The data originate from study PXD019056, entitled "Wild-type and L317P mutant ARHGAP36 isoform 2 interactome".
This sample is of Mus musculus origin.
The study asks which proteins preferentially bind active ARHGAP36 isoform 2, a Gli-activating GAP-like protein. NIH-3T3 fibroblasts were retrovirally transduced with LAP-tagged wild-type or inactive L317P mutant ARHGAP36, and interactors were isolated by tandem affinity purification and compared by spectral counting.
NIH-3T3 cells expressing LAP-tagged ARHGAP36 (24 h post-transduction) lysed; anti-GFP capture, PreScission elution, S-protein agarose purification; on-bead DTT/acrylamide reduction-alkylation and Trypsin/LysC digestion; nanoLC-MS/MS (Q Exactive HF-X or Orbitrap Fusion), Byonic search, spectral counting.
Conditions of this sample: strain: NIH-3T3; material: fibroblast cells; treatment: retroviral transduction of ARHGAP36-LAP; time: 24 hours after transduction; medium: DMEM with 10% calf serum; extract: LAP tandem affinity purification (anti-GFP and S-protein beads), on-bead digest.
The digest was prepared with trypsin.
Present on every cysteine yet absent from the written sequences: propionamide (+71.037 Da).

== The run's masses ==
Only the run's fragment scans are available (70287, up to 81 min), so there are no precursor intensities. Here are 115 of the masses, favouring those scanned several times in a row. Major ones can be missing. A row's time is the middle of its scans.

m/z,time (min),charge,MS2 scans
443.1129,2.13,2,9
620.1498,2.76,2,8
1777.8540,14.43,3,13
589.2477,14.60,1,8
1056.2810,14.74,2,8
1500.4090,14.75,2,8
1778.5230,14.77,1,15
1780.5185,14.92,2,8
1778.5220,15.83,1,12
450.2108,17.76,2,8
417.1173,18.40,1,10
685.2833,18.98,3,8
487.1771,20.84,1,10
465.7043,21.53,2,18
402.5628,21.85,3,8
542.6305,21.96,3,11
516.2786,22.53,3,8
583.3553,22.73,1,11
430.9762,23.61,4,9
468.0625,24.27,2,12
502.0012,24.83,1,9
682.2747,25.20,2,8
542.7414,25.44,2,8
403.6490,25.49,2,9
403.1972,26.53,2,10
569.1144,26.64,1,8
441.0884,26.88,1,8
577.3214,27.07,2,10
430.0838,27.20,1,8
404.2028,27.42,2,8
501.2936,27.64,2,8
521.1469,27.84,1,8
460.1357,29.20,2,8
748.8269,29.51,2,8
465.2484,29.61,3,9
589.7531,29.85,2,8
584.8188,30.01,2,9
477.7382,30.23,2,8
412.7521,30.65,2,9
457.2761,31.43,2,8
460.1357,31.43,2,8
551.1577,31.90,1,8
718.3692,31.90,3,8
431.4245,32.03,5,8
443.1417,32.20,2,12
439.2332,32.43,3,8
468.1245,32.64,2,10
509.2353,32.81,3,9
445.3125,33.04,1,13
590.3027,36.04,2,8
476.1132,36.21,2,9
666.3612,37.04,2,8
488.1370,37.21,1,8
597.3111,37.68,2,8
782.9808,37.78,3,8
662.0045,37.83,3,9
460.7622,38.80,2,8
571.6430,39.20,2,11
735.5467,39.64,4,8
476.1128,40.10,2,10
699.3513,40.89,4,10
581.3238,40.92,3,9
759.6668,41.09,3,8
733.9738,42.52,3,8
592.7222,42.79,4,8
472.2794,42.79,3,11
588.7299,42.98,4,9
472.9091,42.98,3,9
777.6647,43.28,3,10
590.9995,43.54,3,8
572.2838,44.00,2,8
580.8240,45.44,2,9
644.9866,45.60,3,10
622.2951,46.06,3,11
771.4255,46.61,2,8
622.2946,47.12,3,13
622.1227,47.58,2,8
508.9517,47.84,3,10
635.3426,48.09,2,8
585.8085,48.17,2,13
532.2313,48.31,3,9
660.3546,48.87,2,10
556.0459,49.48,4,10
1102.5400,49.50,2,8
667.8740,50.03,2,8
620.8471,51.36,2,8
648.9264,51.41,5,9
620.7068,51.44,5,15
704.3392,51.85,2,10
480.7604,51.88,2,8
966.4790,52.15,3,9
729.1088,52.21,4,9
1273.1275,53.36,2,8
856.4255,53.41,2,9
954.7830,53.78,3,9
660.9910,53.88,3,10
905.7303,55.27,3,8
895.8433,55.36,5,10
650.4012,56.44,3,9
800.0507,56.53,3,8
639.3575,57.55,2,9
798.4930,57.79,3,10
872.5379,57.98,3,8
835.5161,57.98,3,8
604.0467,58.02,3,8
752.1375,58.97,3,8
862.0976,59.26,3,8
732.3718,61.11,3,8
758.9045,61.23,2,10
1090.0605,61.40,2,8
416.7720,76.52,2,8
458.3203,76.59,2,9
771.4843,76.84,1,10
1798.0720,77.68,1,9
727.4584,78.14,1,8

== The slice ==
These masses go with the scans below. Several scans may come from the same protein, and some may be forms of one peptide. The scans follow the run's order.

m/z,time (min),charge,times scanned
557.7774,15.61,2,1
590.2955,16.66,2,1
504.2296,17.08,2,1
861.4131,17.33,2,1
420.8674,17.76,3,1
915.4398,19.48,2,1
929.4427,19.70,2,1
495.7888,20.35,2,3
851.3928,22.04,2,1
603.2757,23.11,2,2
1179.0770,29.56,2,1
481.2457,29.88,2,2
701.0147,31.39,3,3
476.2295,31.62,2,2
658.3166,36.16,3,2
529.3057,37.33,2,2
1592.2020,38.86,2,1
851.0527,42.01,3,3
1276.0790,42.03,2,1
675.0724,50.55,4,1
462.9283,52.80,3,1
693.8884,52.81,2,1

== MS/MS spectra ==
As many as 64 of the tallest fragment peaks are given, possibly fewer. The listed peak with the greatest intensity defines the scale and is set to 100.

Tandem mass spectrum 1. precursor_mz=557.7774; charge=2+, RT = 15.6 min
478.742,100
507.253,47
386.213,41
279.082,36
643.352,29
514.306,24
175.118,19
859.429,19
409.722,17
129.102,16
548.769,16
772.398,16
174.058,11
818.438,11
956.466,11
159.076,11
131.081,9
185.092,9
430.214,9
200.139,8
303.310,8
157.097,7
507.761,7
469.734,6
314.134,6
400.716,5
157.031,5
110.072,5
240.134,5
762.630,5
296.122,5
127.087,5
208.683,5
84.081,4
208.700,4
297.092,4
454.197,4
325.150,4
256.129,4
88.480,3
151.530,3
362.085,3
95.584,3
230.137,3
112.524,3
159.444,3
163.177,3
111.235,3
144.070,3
Ion assignments: 175.118 y1, 386.213 y3, 514.306 y4, 643.352 y5, 772.398 y6, 859.429 y7, 430.214 y7++, 478.742 y8++, 507.253 y9++, 159.076 b2, 256.129 b3, 469.734 y8-H2O++, 325.150 b4-H2O, 454.197 b5-H2O, 131.081 a2, 548.769 parent-H2O++, 157.097 int. PS-CO, 185.092 int. PS, 296.122 int. PSE-H2O, 314.134 int. PSE, 84.081 imm(K-NH3)
Best hit: TGPSEEKPNR
Match confidence: 0.99

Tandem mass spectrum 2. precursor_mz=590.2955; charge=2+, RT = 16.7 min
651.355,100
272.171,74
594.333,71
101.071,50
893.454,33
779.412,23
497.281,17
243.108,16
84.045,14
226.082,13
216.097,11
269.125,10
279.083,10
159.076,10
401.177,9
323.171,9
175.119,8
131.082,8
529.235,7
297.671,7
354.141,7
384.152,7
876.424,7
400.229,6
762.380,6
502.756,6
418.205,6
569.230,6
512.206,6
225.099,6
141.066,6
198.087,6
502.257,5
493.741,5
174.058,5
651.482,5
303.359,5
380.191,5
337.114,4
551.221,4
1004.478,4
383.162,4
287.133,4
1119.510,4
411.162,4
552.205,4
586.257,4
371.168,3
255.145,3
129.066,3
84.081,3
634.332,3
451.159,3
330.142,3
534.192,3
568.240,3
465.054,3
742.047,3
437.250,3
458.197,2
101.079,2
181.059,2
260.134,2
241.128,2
Ion assignments: 175.119 y1, 272.171 y2, 400.229 y3, 497.281 y4, 594.333 y5, 297.671 y5++, 651.355 y6, 779.412 y7, 893.454 y8, 159.076 b2, 287.133 b3, 401.177 b4, 529.235 b5, 586.257 b6, 255.145 y2-NH3, 634.332 y6-NH3, 762.380 y7-NH3, 876.424 y8-NH3, 1004.478 y9-NH3, 141.066 b2-H2O, 269.125 b3-H2O, 383.162 b4-H2O, 384.152 b4-NH3, 512.206 b5-NH3, 568.240 b6-H2O, 569.230 b6-NH3, 131.082 a2, 198.087 int. SQ-H2O, 216.097 int. SQ, 243.108 int. QN, 323.171 int. PPQ, 330.142 int. SQN, 371.168 int. QNQ, 380.191 int. QGPP, 458.197 int. SQNQ, 84.045 imm(Q-NH3), 101.071 imm(Q)
Best hit: ASQNQGPPQPR
Match confidence: 0.99

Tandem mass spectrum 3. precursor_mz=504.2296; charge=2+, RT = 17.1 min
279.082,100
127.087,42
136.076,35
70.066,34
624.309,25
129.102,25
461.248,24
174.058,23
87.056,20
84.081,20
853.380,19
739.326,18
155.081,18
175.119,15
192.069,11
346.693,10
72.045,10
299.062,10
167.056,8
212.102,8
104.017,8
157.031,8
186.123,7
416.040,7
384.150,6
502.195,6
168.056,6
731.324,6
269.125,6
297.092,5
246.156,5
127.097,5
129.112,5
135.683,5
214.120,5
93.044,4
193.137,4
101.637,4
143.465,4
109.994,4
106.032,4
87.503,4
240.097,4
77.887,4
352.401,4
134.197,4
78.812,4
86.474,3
Ion assignments: 175.119 y1, 246.156 y2, 461.248 y4, 624.309 y5, 853.380 y7, 155.081 b2, 269.125 b3, 384.150 b4, 127.087 a2, 212.102 int. PN, 70.066 imm(P), 87.056 imm(N), 129.112 imm(R), 136.076 imm(Y)
Best hit: GPNDYSQAR
Match confidence: 0.99

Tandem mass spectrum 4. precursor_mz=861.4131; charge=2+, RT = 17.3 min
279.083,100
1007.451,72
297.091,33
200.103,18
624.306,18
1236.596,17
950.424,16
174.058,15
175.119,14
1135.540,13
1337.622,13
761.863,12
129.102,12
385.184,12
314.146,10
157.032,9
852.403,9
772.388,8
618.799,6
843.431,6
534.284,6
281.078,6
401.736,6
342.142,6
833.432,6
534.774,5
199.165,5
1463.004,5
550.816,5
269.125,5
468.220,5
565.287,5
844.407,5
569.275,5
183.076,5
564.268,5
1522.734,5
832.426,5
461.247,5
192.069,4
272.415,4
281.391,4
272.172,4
Compared with scan 3, this peptide measures about 714.37 Da heavier. The peaks in common include scan 3's y1, y4 and y5.
Ion assignments: 175.119 y1, 461.247 y4, 624.306 y5, 950.424 y8, 1007.451 y9, 1135.540 y10, 1236.596 y11, 618.799 y11++, 1337.622 y12, 1522.734 y14, 761.863 y14++, 200.103 b2, 314.146 b3, 385.184 b4, 772.388 b8, 183.076 b2-NH3, 468.220 b5-H2O, 569.275 b6-H2O, 852.403 parent-H2O++, 269.125 int. GPN
Best hit: AQNATTKGPNDYSQAR
Match confidence: 0.99

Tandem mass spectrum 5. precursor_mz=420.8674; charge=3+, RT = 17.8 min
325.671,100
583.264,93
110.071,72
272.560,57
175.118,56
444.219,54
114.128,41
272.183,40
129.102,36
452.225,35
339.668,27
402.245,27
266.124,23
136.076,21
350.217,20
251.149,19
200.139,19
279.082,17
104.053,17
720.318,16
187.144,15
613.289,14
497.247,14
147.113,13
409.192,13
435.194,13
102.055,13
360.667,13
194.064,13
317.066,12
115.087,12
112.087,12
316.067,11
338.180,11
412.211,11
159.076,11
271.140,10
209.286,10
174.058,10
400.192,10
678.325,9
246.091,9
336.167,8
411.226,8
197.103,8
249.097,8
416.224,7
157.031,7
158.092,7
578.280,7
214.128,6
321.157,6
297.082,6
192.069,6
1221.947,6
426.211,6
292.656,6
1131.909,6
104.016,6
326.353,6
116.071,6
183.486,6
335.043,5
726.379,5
Ion assignments: 175.118 y1, 338.180 y2, 452.225 y3, 583.264 y4, 720.318 y5, 360.667 y5++, 409.192 y6++, 214.128 b2, 444.219 b4, 271.140 b5++, 678.325 b6, 339.668 b6++, 158.092 y1-NH3, 321.157 y2-NH3, 435.194 y3-NH3, 197.103 b2-NH3, 426.211 b4-H2O, 416.224 a4, 246.091 int. MN, 336.167 int. TPH, 102.055 imm(E), 104.053 imm(M), 110.071 imm(H), 112.087 imm(R-NH3), 136.076 imm(Y)
Best hit: GRETPHMNYR
Match confidence: 0.99

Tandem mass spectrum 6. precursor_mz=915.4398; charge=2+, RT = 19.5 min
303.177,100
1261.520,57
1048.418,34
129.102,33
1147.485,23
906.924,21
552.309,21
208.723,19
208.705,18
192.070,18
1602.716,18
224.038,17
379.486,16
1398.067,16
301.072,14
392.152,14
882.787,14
Ion assignments: 303.177 y2, 1048.418 y9, 1147.485 y10, 1261.520 y11, 1602.716 y14, 552.309 b5-NH3, 906.924 parent-NH3++
Best hit: KVNNLNVEENNSGDQR
Match confidence: 0.90

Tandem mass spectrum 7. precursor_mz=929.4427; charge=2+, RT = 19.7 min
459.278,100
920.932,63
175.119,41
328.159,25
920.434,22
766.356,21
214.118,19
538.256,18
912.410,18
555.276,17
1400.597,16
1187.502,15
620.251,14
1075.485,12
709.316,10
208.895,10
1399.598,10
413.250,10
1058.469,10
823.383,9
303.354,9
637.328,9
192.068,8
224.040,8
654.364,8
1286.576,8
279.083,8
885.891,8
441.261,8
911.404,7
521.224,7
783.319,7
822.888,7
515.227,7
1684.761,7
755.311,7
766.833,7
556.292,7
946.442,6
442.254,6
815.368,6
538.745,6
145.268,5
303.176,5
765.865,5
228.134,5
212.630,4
Ion assignments: 175.119 y1, 459.278 y3, 946.442 y8, 1075.485 y9, 709.316 y12++, 765.865 y13++, 822.888 y14++, 214.118 b2, 328.159 b3, 654.364 b6, 1399.598 b13, 442.254 y3-NH3, 556.292 y4-H2O, 815.368 y7-NH3, 1058.469 y9-NH3, 1187.502 y10-NH3, 1286.576 y11-NH3, 1400.597 y12-NH3, 637.328 b6-NH3, 920.434 parent-H2O++, 920.932 parent-NH3++, 228.134 int. NL, 823.383 y14++ isotope
Best hit: VNNLNVEENNSGDQRR
Match confidence: 0.99

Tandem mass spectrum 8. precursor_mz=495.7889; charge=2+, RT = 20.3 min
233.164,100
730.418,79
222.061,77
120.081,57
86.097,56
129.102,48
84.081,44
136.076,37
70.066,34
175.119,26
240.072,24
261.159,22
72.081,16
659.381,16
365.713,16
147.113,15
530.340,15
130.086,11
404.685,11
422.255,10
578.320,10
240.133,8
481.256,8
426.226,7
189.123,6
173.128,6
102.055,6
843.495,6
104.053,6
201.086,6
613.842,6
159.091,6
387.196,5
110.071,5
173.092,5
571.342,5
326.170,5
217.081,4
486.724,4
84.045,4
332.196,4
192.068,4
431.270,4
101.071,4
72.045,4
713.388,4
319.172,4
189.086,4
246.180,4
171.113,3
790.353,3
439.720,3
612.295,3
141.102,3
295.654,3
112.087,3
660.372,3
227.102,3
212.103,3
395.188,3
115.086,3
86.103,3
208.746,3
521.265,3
Ion assignments: 175.119 y1, 431.270 y3, 530.340 y4, 659.381 y5, 730.418 y6, 365.713 y6++, 843.495 y7, 422.255 y7++, 261.159 b2, 332.196 b3, 713.388 y6-NH3, 233.164 a2, 173.092 int. AE-CO, 201.086 int. AE, 72.081 imm(V), 84.045 imm(E-H2O), 84.081 imm(K-NH3), 86.097 imm(L/I), 101.071 imm(Q), 102.055 imm(E), 112.087 imm(R-NH3), 120.081 imm(F)
Best hit: FIAEVQKR
Match confidence: 0.99

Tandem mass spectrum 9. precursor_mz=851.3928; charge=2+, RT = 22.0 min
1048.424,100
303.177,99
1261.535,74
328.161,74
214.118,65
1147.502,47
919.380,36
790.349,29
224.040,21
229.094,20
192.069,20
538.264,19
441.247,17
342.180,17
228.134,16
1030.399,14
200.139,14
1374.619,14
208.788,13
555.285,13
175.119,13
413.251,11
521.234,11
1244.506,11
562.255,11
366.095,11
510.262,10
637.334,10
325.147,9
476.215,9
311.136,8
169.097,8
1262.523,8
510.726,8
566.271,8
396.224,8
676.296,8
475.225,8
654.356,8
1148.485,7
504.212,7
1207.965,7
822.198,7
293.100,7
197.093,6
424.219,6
Against scan 6, this peptide measures about 128.09 Da lighter. Recurring here: scan 6's y2, y9, y10 and y11.
Ion assignments: 175.119 y1, 303.177 y2, 475.225 y4, 562.255 y5, 676.296 y6, 790.349 y7, 919.380 y8, 1048.424 y9, 1147.502 y10, 1261.535 y11, 1374.619 y12, 214.118 b2, 328.161 b3, 441.247 b4, 555.285 b5, 654.356 b6, 1030.399 y9-H2O, 1244.506 y11-NH3, 197.093 b2-NH3, 311.136 b3-NH3, 424.219 b4-NH3, 538.264 b5-NH3, 637.334 b6-NH3, 413.251 a4, 200.139 int. NL-CO, 228.134 int. NL, 229.094 int. NN
Best hit: VNNLNVEENNSGDQR
Match confidence: 0.99

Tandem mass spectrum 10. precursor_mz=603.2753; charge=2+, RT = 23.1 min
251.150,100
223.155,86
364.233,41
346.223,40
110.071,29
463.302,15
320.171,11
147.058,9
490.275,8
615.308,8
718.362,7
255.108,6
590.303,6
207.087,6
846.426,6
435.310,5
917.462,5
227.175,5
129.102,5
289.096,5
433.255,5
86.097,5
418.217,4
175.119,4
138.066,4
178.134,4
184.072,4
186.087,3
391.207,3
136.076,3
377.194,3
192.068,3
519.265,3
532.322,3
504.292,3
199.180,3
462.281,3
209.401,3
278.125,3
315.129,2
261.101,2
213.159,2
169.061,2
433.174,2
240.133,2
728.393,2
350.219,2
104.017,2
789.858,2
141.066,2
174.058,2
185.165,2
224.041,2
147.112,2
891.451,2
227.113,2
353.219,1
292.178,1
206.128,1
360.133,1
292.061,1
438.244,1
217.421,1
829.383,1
Ion assignments: 175.119 y1, 418.217 y3, 519.265 y4, 590.303 y5, 718.362 y6, 846.426 y7, 917.462 y8, 289.096 b3, 360.133 b4, 261.101 a3
Best hit: GGCAQQATGWR
Match confidence: 0.90
Probable co-eluting peptide: ANEYLPNQEK [z=2] - 147.112 y1, 186.087 b2, 315.129 b3, 615.308 y5, 728.393 y6, 891.451 y7

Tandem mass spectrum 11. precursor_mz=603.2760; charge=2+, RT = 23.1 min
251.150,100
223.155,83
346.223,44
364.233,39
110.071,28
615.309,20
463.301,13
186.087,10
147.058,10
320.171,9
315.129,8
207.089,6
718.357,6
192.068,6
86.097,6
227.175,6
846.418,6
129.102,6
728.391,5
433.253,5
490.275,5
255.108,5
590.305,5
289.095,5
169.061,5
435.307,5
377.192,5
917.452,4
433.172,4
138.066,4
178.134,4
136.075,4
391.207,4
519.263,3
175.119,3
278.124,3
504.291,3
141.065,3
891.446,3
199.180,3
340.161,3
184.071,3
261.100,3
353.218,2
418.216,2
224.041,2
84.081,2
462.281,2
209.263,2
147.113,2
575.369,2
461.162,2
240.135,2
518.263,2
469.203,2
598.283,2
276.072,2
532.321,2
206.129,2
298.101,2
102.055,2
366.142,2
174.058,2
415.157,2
Same precursor as scan 10 and at about the same time. The peaks in common include that scan's b3, y1, y3, y4, y5, y6, y7 and y8.
Ion assignments: 175.119 y1, 418.216 y3, 519.263 y4, 590.305 y5, 718.357 y6, 846.418 y7, 917.452 y8, 289.095 b3, 261.100 a3
Best hit: GGCAQQATGWR
Match confidence: 0.90
Probable co-eluting peptide: ANEYLPNQEK [z=2] - 147.113 y1, 186.087 b2, 315.129 b3, 615.309 y5, 728.391 y6, 891.446 y7

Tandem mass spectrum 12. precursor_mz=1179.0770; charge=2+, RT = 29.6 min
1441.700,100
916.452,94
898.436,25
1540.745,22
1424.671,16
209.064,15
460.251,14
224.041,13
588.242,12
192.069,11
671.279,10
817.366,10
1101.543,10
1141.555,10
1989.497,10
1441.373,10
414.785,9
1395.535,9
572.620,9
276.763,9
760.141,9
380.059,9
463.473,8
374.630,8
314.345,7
Ion assignments: 460.251 y4, 1101.543 y10, 1441.700 y14, 1540.745 y15, 588.242 b5, 916.452 b8, 1141.555 b11, 1424.671 y14-NH3, 671.279 b6-H2O, 898.436 b8-H2O
Best hit: AWNDTTKVPGADAQTQNVNQAK
Match confidence: 0.90

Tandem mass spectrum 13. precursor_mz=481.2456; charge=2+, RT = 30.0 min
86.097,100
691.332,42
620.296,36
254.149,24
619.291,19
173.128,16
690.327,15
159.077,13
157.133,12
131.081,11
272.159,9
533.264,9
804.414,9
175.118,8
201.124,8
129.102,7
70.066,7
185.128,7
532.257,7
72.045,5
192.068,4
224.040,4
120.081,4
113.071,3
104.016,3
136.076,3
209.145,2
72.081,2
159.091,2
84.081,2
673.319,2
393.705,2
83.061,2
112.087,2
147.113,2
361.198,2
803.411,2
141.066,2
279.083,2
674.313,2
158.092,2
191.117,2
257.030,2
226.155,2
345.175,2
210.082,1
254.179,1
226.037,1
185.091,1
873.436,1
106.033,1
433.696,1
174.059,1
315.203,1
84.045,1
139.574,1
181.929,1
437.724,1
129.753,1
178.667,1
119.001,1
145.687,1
Ion assignments: 175.118 y1, 361.198 y2, 532.257 y4, 619.291 y5, 690.327 y6, 803.411 y7, 159.077 b2, 272.159 b3, 158.092 y1-NH3, 141.066 b2-H2O, 254.149 b3-H2O, 131.081 a2, 157.133 int. LA-CO, 173.128 int. SL-CO, 185.128 int. LA, 201.124 int. SL, 86.097 imm(L/I), 112.087 imm(R-NH3), 159.091 imm(W)
Best hit: ASLASGNWR
Match confidence: 0.99

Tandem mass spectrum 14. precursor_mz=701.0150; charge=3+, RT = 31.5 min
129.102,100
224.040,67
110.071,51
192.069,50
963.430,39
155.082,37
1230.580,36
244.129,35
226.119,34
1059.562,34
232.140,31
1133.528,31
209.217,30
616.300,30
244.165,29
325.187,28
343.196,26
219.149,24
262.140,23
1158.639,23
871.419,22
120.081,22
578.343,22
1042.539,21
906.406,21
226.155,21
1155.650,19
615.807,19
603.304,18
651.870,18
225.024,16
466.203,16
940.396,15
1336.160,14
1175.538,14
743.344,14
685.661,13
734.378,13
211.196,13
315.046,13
Ion assignments: 232.140 y2, 603.304 y5, 906.406 y8, 963.430 y9, 1133.528 y11, 1230.580 y12, 615.807 y12++, 734.378 b8, 871.419 b9, 120.081 b3-H2O++, 325.187 int. PGLG, 110.071 imm(H)
Best hit: KGAGLGYSHPGLGSSEEIEGR
Match confidence: 0.90

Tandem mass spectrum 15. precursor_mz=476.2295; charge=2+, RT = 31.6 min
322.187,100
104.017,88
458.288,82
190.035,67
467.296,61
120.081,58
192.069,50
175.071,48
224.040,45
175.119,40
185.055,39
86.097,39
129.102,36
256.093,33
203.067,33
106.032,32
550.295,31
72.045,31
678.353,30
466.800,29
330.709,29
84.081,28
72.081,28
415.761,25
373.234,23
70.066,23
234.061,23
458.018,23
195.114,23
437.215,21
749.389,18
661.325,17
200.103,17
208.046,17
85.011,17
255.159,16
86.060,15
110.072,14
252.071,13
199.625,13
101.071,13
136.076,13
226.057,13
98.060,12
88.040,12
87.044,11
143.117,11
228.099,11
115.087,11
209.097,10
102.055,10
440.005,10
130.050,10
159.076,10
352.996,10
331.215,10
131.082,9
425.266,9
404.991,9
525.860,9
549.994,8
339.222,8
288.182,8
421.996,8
Ion assignments: 175.119 y1, 322.187 y2, 437.215 y3, 550.295 y4, 678.353 y5, 749.389 y6, 203.067 b2, 661.325 y5-NH3, 185.055 b2-H2O, 256.093 b3-H2O, 88.040 a1, 175.071 a2, 86.097 imm(L/I), 101.071 imm(Q), 120.081 imm(F)
Best hit: DSAQLDFR
Match confidence: 0.99

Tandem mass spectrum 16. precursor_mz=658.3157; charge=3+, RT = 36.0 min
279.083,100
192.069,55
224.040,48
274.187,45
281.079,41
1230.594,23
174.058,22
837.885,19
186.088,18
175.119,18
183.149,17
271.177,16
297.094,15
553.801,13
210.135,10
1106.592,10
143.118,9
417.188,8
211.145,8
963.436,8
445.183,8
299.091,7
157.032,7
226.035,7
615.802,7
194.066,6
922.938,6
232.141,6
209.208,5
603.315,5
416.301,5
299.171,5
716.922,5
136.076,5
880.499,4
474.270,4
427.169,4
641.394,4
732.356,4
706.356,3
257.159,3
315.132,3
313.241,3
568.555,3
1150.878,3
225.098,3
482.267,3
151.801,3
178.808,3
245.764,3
Compared with scan 14, the neutral mass is about 128.10 Da lighter. Recurring here: that scan's y2, y5, y9, y12 and y12++.
Ion assignments: 175.119 y1, 232.141 y2, 474.270 y4, 603.315 y5, 732.356 y6, 963.436 y9, 1230.594 y12, 615.802 y12++, 837.885 y16++, 922.938 y18++, 186.088 b3, 299.171 b4, 271.177 a4, 136.076 imm(Y)
Best hit: GAGLGYSHPGLGSSEEIEGR
Match confidence: 0.99

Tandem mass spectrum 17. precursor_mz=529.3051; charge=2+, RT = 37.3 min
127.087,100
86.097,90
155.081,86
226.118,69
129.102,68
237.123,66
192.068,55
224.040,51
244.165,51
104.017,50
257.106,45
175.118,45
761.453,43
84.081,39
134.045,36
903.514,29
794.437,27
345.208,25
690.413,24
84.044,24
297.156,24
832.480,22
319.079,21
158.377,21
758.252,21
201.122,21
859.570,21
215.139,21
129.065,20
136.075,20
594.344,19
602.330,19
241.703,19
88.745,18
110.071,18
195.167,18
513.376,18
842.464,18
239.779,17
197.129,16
Ion assignments: 244.165 y2, 345.208 y3, 690.413 y6, 761.453 y7, 832.480 y8, 903.514 y9, 155.081 b2, 226.118 b3, 297.156 b4, 129.102 y1-H2O, 127.087 a2, 84.081 imm(K-NH3)
Best hit: GPAAAVFVTPK
Match confidence: 0.99

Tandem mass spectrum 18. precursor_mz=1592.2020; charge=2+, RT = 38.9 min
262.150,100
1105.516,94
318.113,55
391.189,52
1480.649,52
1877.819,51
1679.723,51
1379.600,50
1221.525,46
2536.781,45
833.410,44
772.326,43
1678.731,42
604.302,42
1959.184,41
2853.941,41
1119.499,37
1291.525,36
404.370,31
Ion assignments: no assignments
Best hit: not identified

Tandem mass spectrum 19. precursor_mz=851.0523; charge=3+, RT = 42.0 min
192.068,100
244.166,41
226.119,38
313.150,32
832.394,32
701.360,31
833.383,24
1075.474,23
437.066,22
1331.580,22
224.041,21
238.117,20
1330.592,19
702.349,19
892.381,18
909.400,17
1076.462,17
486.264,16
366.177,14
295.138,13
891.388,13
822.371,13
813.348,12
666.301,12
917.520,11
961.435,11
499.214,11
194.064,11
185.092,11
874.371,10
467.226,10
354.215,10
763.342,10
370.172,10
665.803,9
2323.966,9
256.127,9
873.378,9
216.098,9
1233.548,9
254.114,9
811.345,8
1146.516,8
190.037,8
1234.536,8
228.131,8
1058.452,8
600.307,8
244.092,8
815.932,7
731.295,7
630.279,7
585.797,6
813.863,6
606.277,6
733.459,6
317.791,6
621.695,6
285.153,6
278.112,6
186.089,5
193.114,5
Ion assignments: 244.166 y2, 486.264 y4, 600.307 y5, 701.360 y6, 832.394 y7, 961.435 y8, 1075.474 y9, 1146.516 y10, 1233.548 y11, 1330.592 y12, 665.803 y12++, 226.119 b3, 909.400 b9, 1058.452 y9-NH3, 366.177 b5-H2O, 467.226 b6-H2O, 630.279 b7-H2O, 891.388 b9-H2O, 892.381 b9-NH3, 238.117 int. PGT-H2O, 256.127 int. PGT, 295.138 int. PQS-H2O, 313.150 int. PQS, 370.172 int. PSAN, 499.214 int. PSANE, 666.301 y12++ isotope
Best hit: AGPGTTYNFPQSPSANEMTNNQPK
Match confidence: 0.99

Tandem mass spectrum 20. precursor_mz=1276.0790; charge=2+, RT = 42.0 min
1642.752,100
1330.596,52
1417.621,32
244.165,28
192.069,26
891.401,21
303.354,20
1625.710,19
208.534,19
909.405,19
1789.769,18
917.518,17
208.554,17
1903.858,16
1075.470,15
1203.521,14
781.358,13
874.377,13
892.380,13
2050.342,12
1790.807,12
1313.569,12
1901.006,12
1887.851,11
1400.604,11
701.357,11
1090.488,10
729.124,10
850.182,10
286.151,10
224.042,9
Same neutral mass as scan 19, at another charge and at about the same time. The peaks in common include that scan's b9, y2, y6, y9 and y12.
Ion assignments: 244.165 y2, 701.357 y6, 1075.470 y9, 1330.596 y12, 1417.621 y13, 1642.752 y15, 1903.858 y17, 909.405 b9, 1313.569 y12-NH3, 1400.604 y13-NH3, 1625.710 y15-NH3, 891.401 b9-H2O, 892.380 b9-NH3, 1203.521 b12-H2O
Best hit: AGPGTTYNFPQSPSANEMTNNQPK
Match confidence: 0.90

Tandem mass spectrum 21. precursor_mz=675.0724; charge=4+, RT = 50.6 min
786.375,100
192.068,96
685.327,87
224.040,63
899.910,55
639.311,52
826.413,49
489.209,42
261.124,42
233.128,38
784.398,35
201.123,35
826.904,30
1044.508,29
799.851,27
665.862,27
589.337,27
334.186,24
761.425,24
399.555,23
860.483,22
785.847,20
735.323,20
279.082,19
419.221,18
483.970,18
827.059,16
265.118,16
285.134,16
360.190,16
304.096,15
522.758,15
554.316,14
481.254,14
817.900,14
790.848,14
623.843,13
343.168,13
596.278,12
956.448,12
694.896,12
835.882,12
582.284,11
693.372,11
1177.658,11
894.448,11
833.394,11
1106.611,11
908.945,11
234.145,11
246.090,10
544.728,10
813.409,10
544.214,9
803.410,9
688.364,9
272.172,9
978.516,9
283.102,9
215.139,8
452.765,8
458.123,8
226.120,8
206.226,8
Ion assignments: 234.145 y2, 419.221 y4, 582.284 y5, 639.311 y6, 786.375 y7, 908.945 y16++, 201.123 b2, 835.882 b14++, 899.910 b15++, 956.448 b16++
Best hit: SIEYCDVDHRLPGNQIFGYGQSK
Match confidence: 0.90

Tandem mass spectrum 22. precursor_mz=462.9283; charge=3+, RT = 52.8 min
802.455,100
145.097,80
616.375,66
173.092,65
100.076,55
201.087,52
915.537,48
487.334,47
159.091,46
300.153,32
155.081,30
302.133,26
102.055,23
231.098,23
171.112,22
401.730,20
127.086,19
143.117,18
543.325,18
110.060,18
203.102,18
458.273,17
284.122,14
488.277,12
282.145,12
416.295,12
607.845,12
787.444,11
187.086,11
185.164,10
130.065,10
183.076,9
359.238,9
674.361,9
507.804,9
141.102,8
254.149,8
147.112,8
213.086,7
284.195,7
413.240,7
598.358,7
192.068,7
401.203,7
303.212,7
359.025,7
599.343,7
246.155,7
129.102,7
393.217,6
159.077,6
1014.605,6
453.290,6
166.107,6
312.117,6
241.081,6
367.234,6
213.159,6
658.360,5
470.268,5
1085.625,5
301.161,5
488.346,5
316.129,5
Ion assignments: 147.112 y1, 303.212 y2, 416.295 y3, 487.334 y4, 616.375 y5, 802.455 y6, 401.730 y6++, 915.537 y7, 458.273 y7++, 1014.605 y8, 507.804 y8++, 543.325 y9++, 607.845 y10++, 173.092 b2, 302.133 b3, 129.102 y1-H2O, 599.343 y5-NH3, 393.217 y6-NH3++, 155.081 b2-H2O, 284.122 b3-H2O, 145.097 a2, 143.117 int. AV-CO, 171.112 int. AV, 183.076 int. EA-H2O, 185.164 int. VL-CO, 201.087 int. EA, 203.102 int. TE-CO, 213.086 int. TE-H2O, 213.159 int. VL, 231.098 int. TE, 282.145 int. EAV-H2O, 284.195 int. AVL, 300.153 int. EAV, 316.129 int. WE, 401.203 int. TEAV, 413.240 int. EAVL, 470.268 int. EALR, 102.055 imm(E), 159.091 imm(W)
Best hit: ATEAVLWEALRK
Match confidence: 0.99

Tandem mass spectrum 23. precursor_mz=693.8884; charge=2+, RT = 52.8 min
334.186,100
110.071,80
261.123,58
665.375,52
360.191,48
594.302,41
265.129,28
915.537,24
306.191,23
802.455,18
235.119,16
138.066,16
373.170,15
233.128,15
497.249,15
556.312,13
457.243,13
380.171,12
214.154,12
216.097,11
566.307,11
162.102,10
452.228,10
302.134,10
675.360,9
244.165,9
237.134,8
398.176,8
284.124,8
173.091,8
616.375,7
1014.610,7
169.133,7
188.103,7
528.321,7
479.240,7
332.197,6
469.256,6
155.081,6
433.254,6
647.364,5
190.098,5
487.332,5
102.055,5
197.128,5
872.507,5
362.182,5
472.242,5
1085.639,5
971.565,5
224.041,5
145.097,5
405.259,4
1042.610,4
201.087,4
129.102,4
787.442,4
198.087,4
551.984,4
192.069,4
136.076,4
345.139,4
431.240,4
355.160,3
The same neutral mass as scan 22, in a different charge state and at about the same time. Recurring here: scan 22's b2, b3, y4, y5, y6, y7 and y8.
Ion assignments: 487.332 y4, 616.375 y5, 802.455 y6, 915.537 y7, 1014.610 y8, 1085.639 y9, 173.091 b2, 302.134 b3, 373.170 b4, 472.242 b5, 129.102 y1-H2O, 155.081 b2-H2O, 284.124 b3-H2O, 355.160 b4-H2O, 145.097 a2, 102.055 imm(E)
Best hit: ATEAVLWEALRK
Match confidence: 0.90

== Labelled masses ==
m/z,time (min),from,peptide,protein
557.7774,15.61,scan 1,TGPSEEKPNR,Rbm6
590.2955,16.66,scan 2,ASQNQGPPQPR,Maged1
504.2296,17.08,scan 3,GPNDYSQAR,Maged1
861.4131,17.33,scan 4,AQNATTKGPNDYSQAR,Maged1
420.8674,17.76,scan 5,GRETPHMNYR,Rbm6
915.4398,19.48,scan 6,KVNNLNVEENNSGDQR,Maged1
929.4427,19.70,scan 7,VNNLNVEENNSGDQRR,Maged1
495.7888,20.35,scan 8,FIAEVQKR,Maged1
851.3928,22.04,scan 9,VNNLNVEENNSGDQR,Maged1
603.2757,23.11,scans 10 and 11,GGCAQQATGWR,Rbm6
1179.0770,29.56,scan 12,AWNDTTKVPGADAQTQNVNQAK,Maged1
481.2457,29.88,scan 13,ASLASGNWR,Maged1
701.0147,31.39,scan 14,KGAGLGYSHPGLGSSEEIEGR,Rbm6
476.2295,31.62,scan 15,DSAQLDFR,Rbm6
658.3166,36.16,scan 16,GAGLGYSHPGLGSSEEIEGR,Rbm6
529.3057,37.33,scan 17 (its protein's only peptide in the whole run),GPAAAVFVTPK,Tspyl1 (rests on one peptide)
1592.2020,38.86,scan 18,unknown,-
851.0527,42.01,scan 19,AGPGTTYNFPQSPSANEMTNNQPK,Maged1
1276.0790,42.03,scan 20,AGPGTTYNFPQSPSANEMTNNQPK,Maged1
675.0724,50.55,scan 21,SIEYCDVDHRLPGNQIFGYGQSK,Rbm6
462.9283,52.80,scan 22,ATEAVLWEALRK,Maged1
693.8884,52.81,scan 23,ATEAVLWEALRK,Maged1

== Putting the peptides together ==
- Scans 1, 5, 10, 11, 14, 15, 16 and 21: 7 peptides of RNA binding motif protein 6 (Rbm6, S4R1W5). These scans cover residues 109-116, 147-156, 403-425, 447-456 and 1050-1081 of its 1118 residues.
- Scans 2, 3, 4, 6, 7, 8, 9, 12, 13, 19, 20, 22 and 23: 11 peptides of Melanoma-associated antigen D1 (Maged1, Q9QYH6). These scans cover residues 85-100, 155-178, 182-203, 246-271, 453-463, 574-585 and 647-654 of its 775 residues.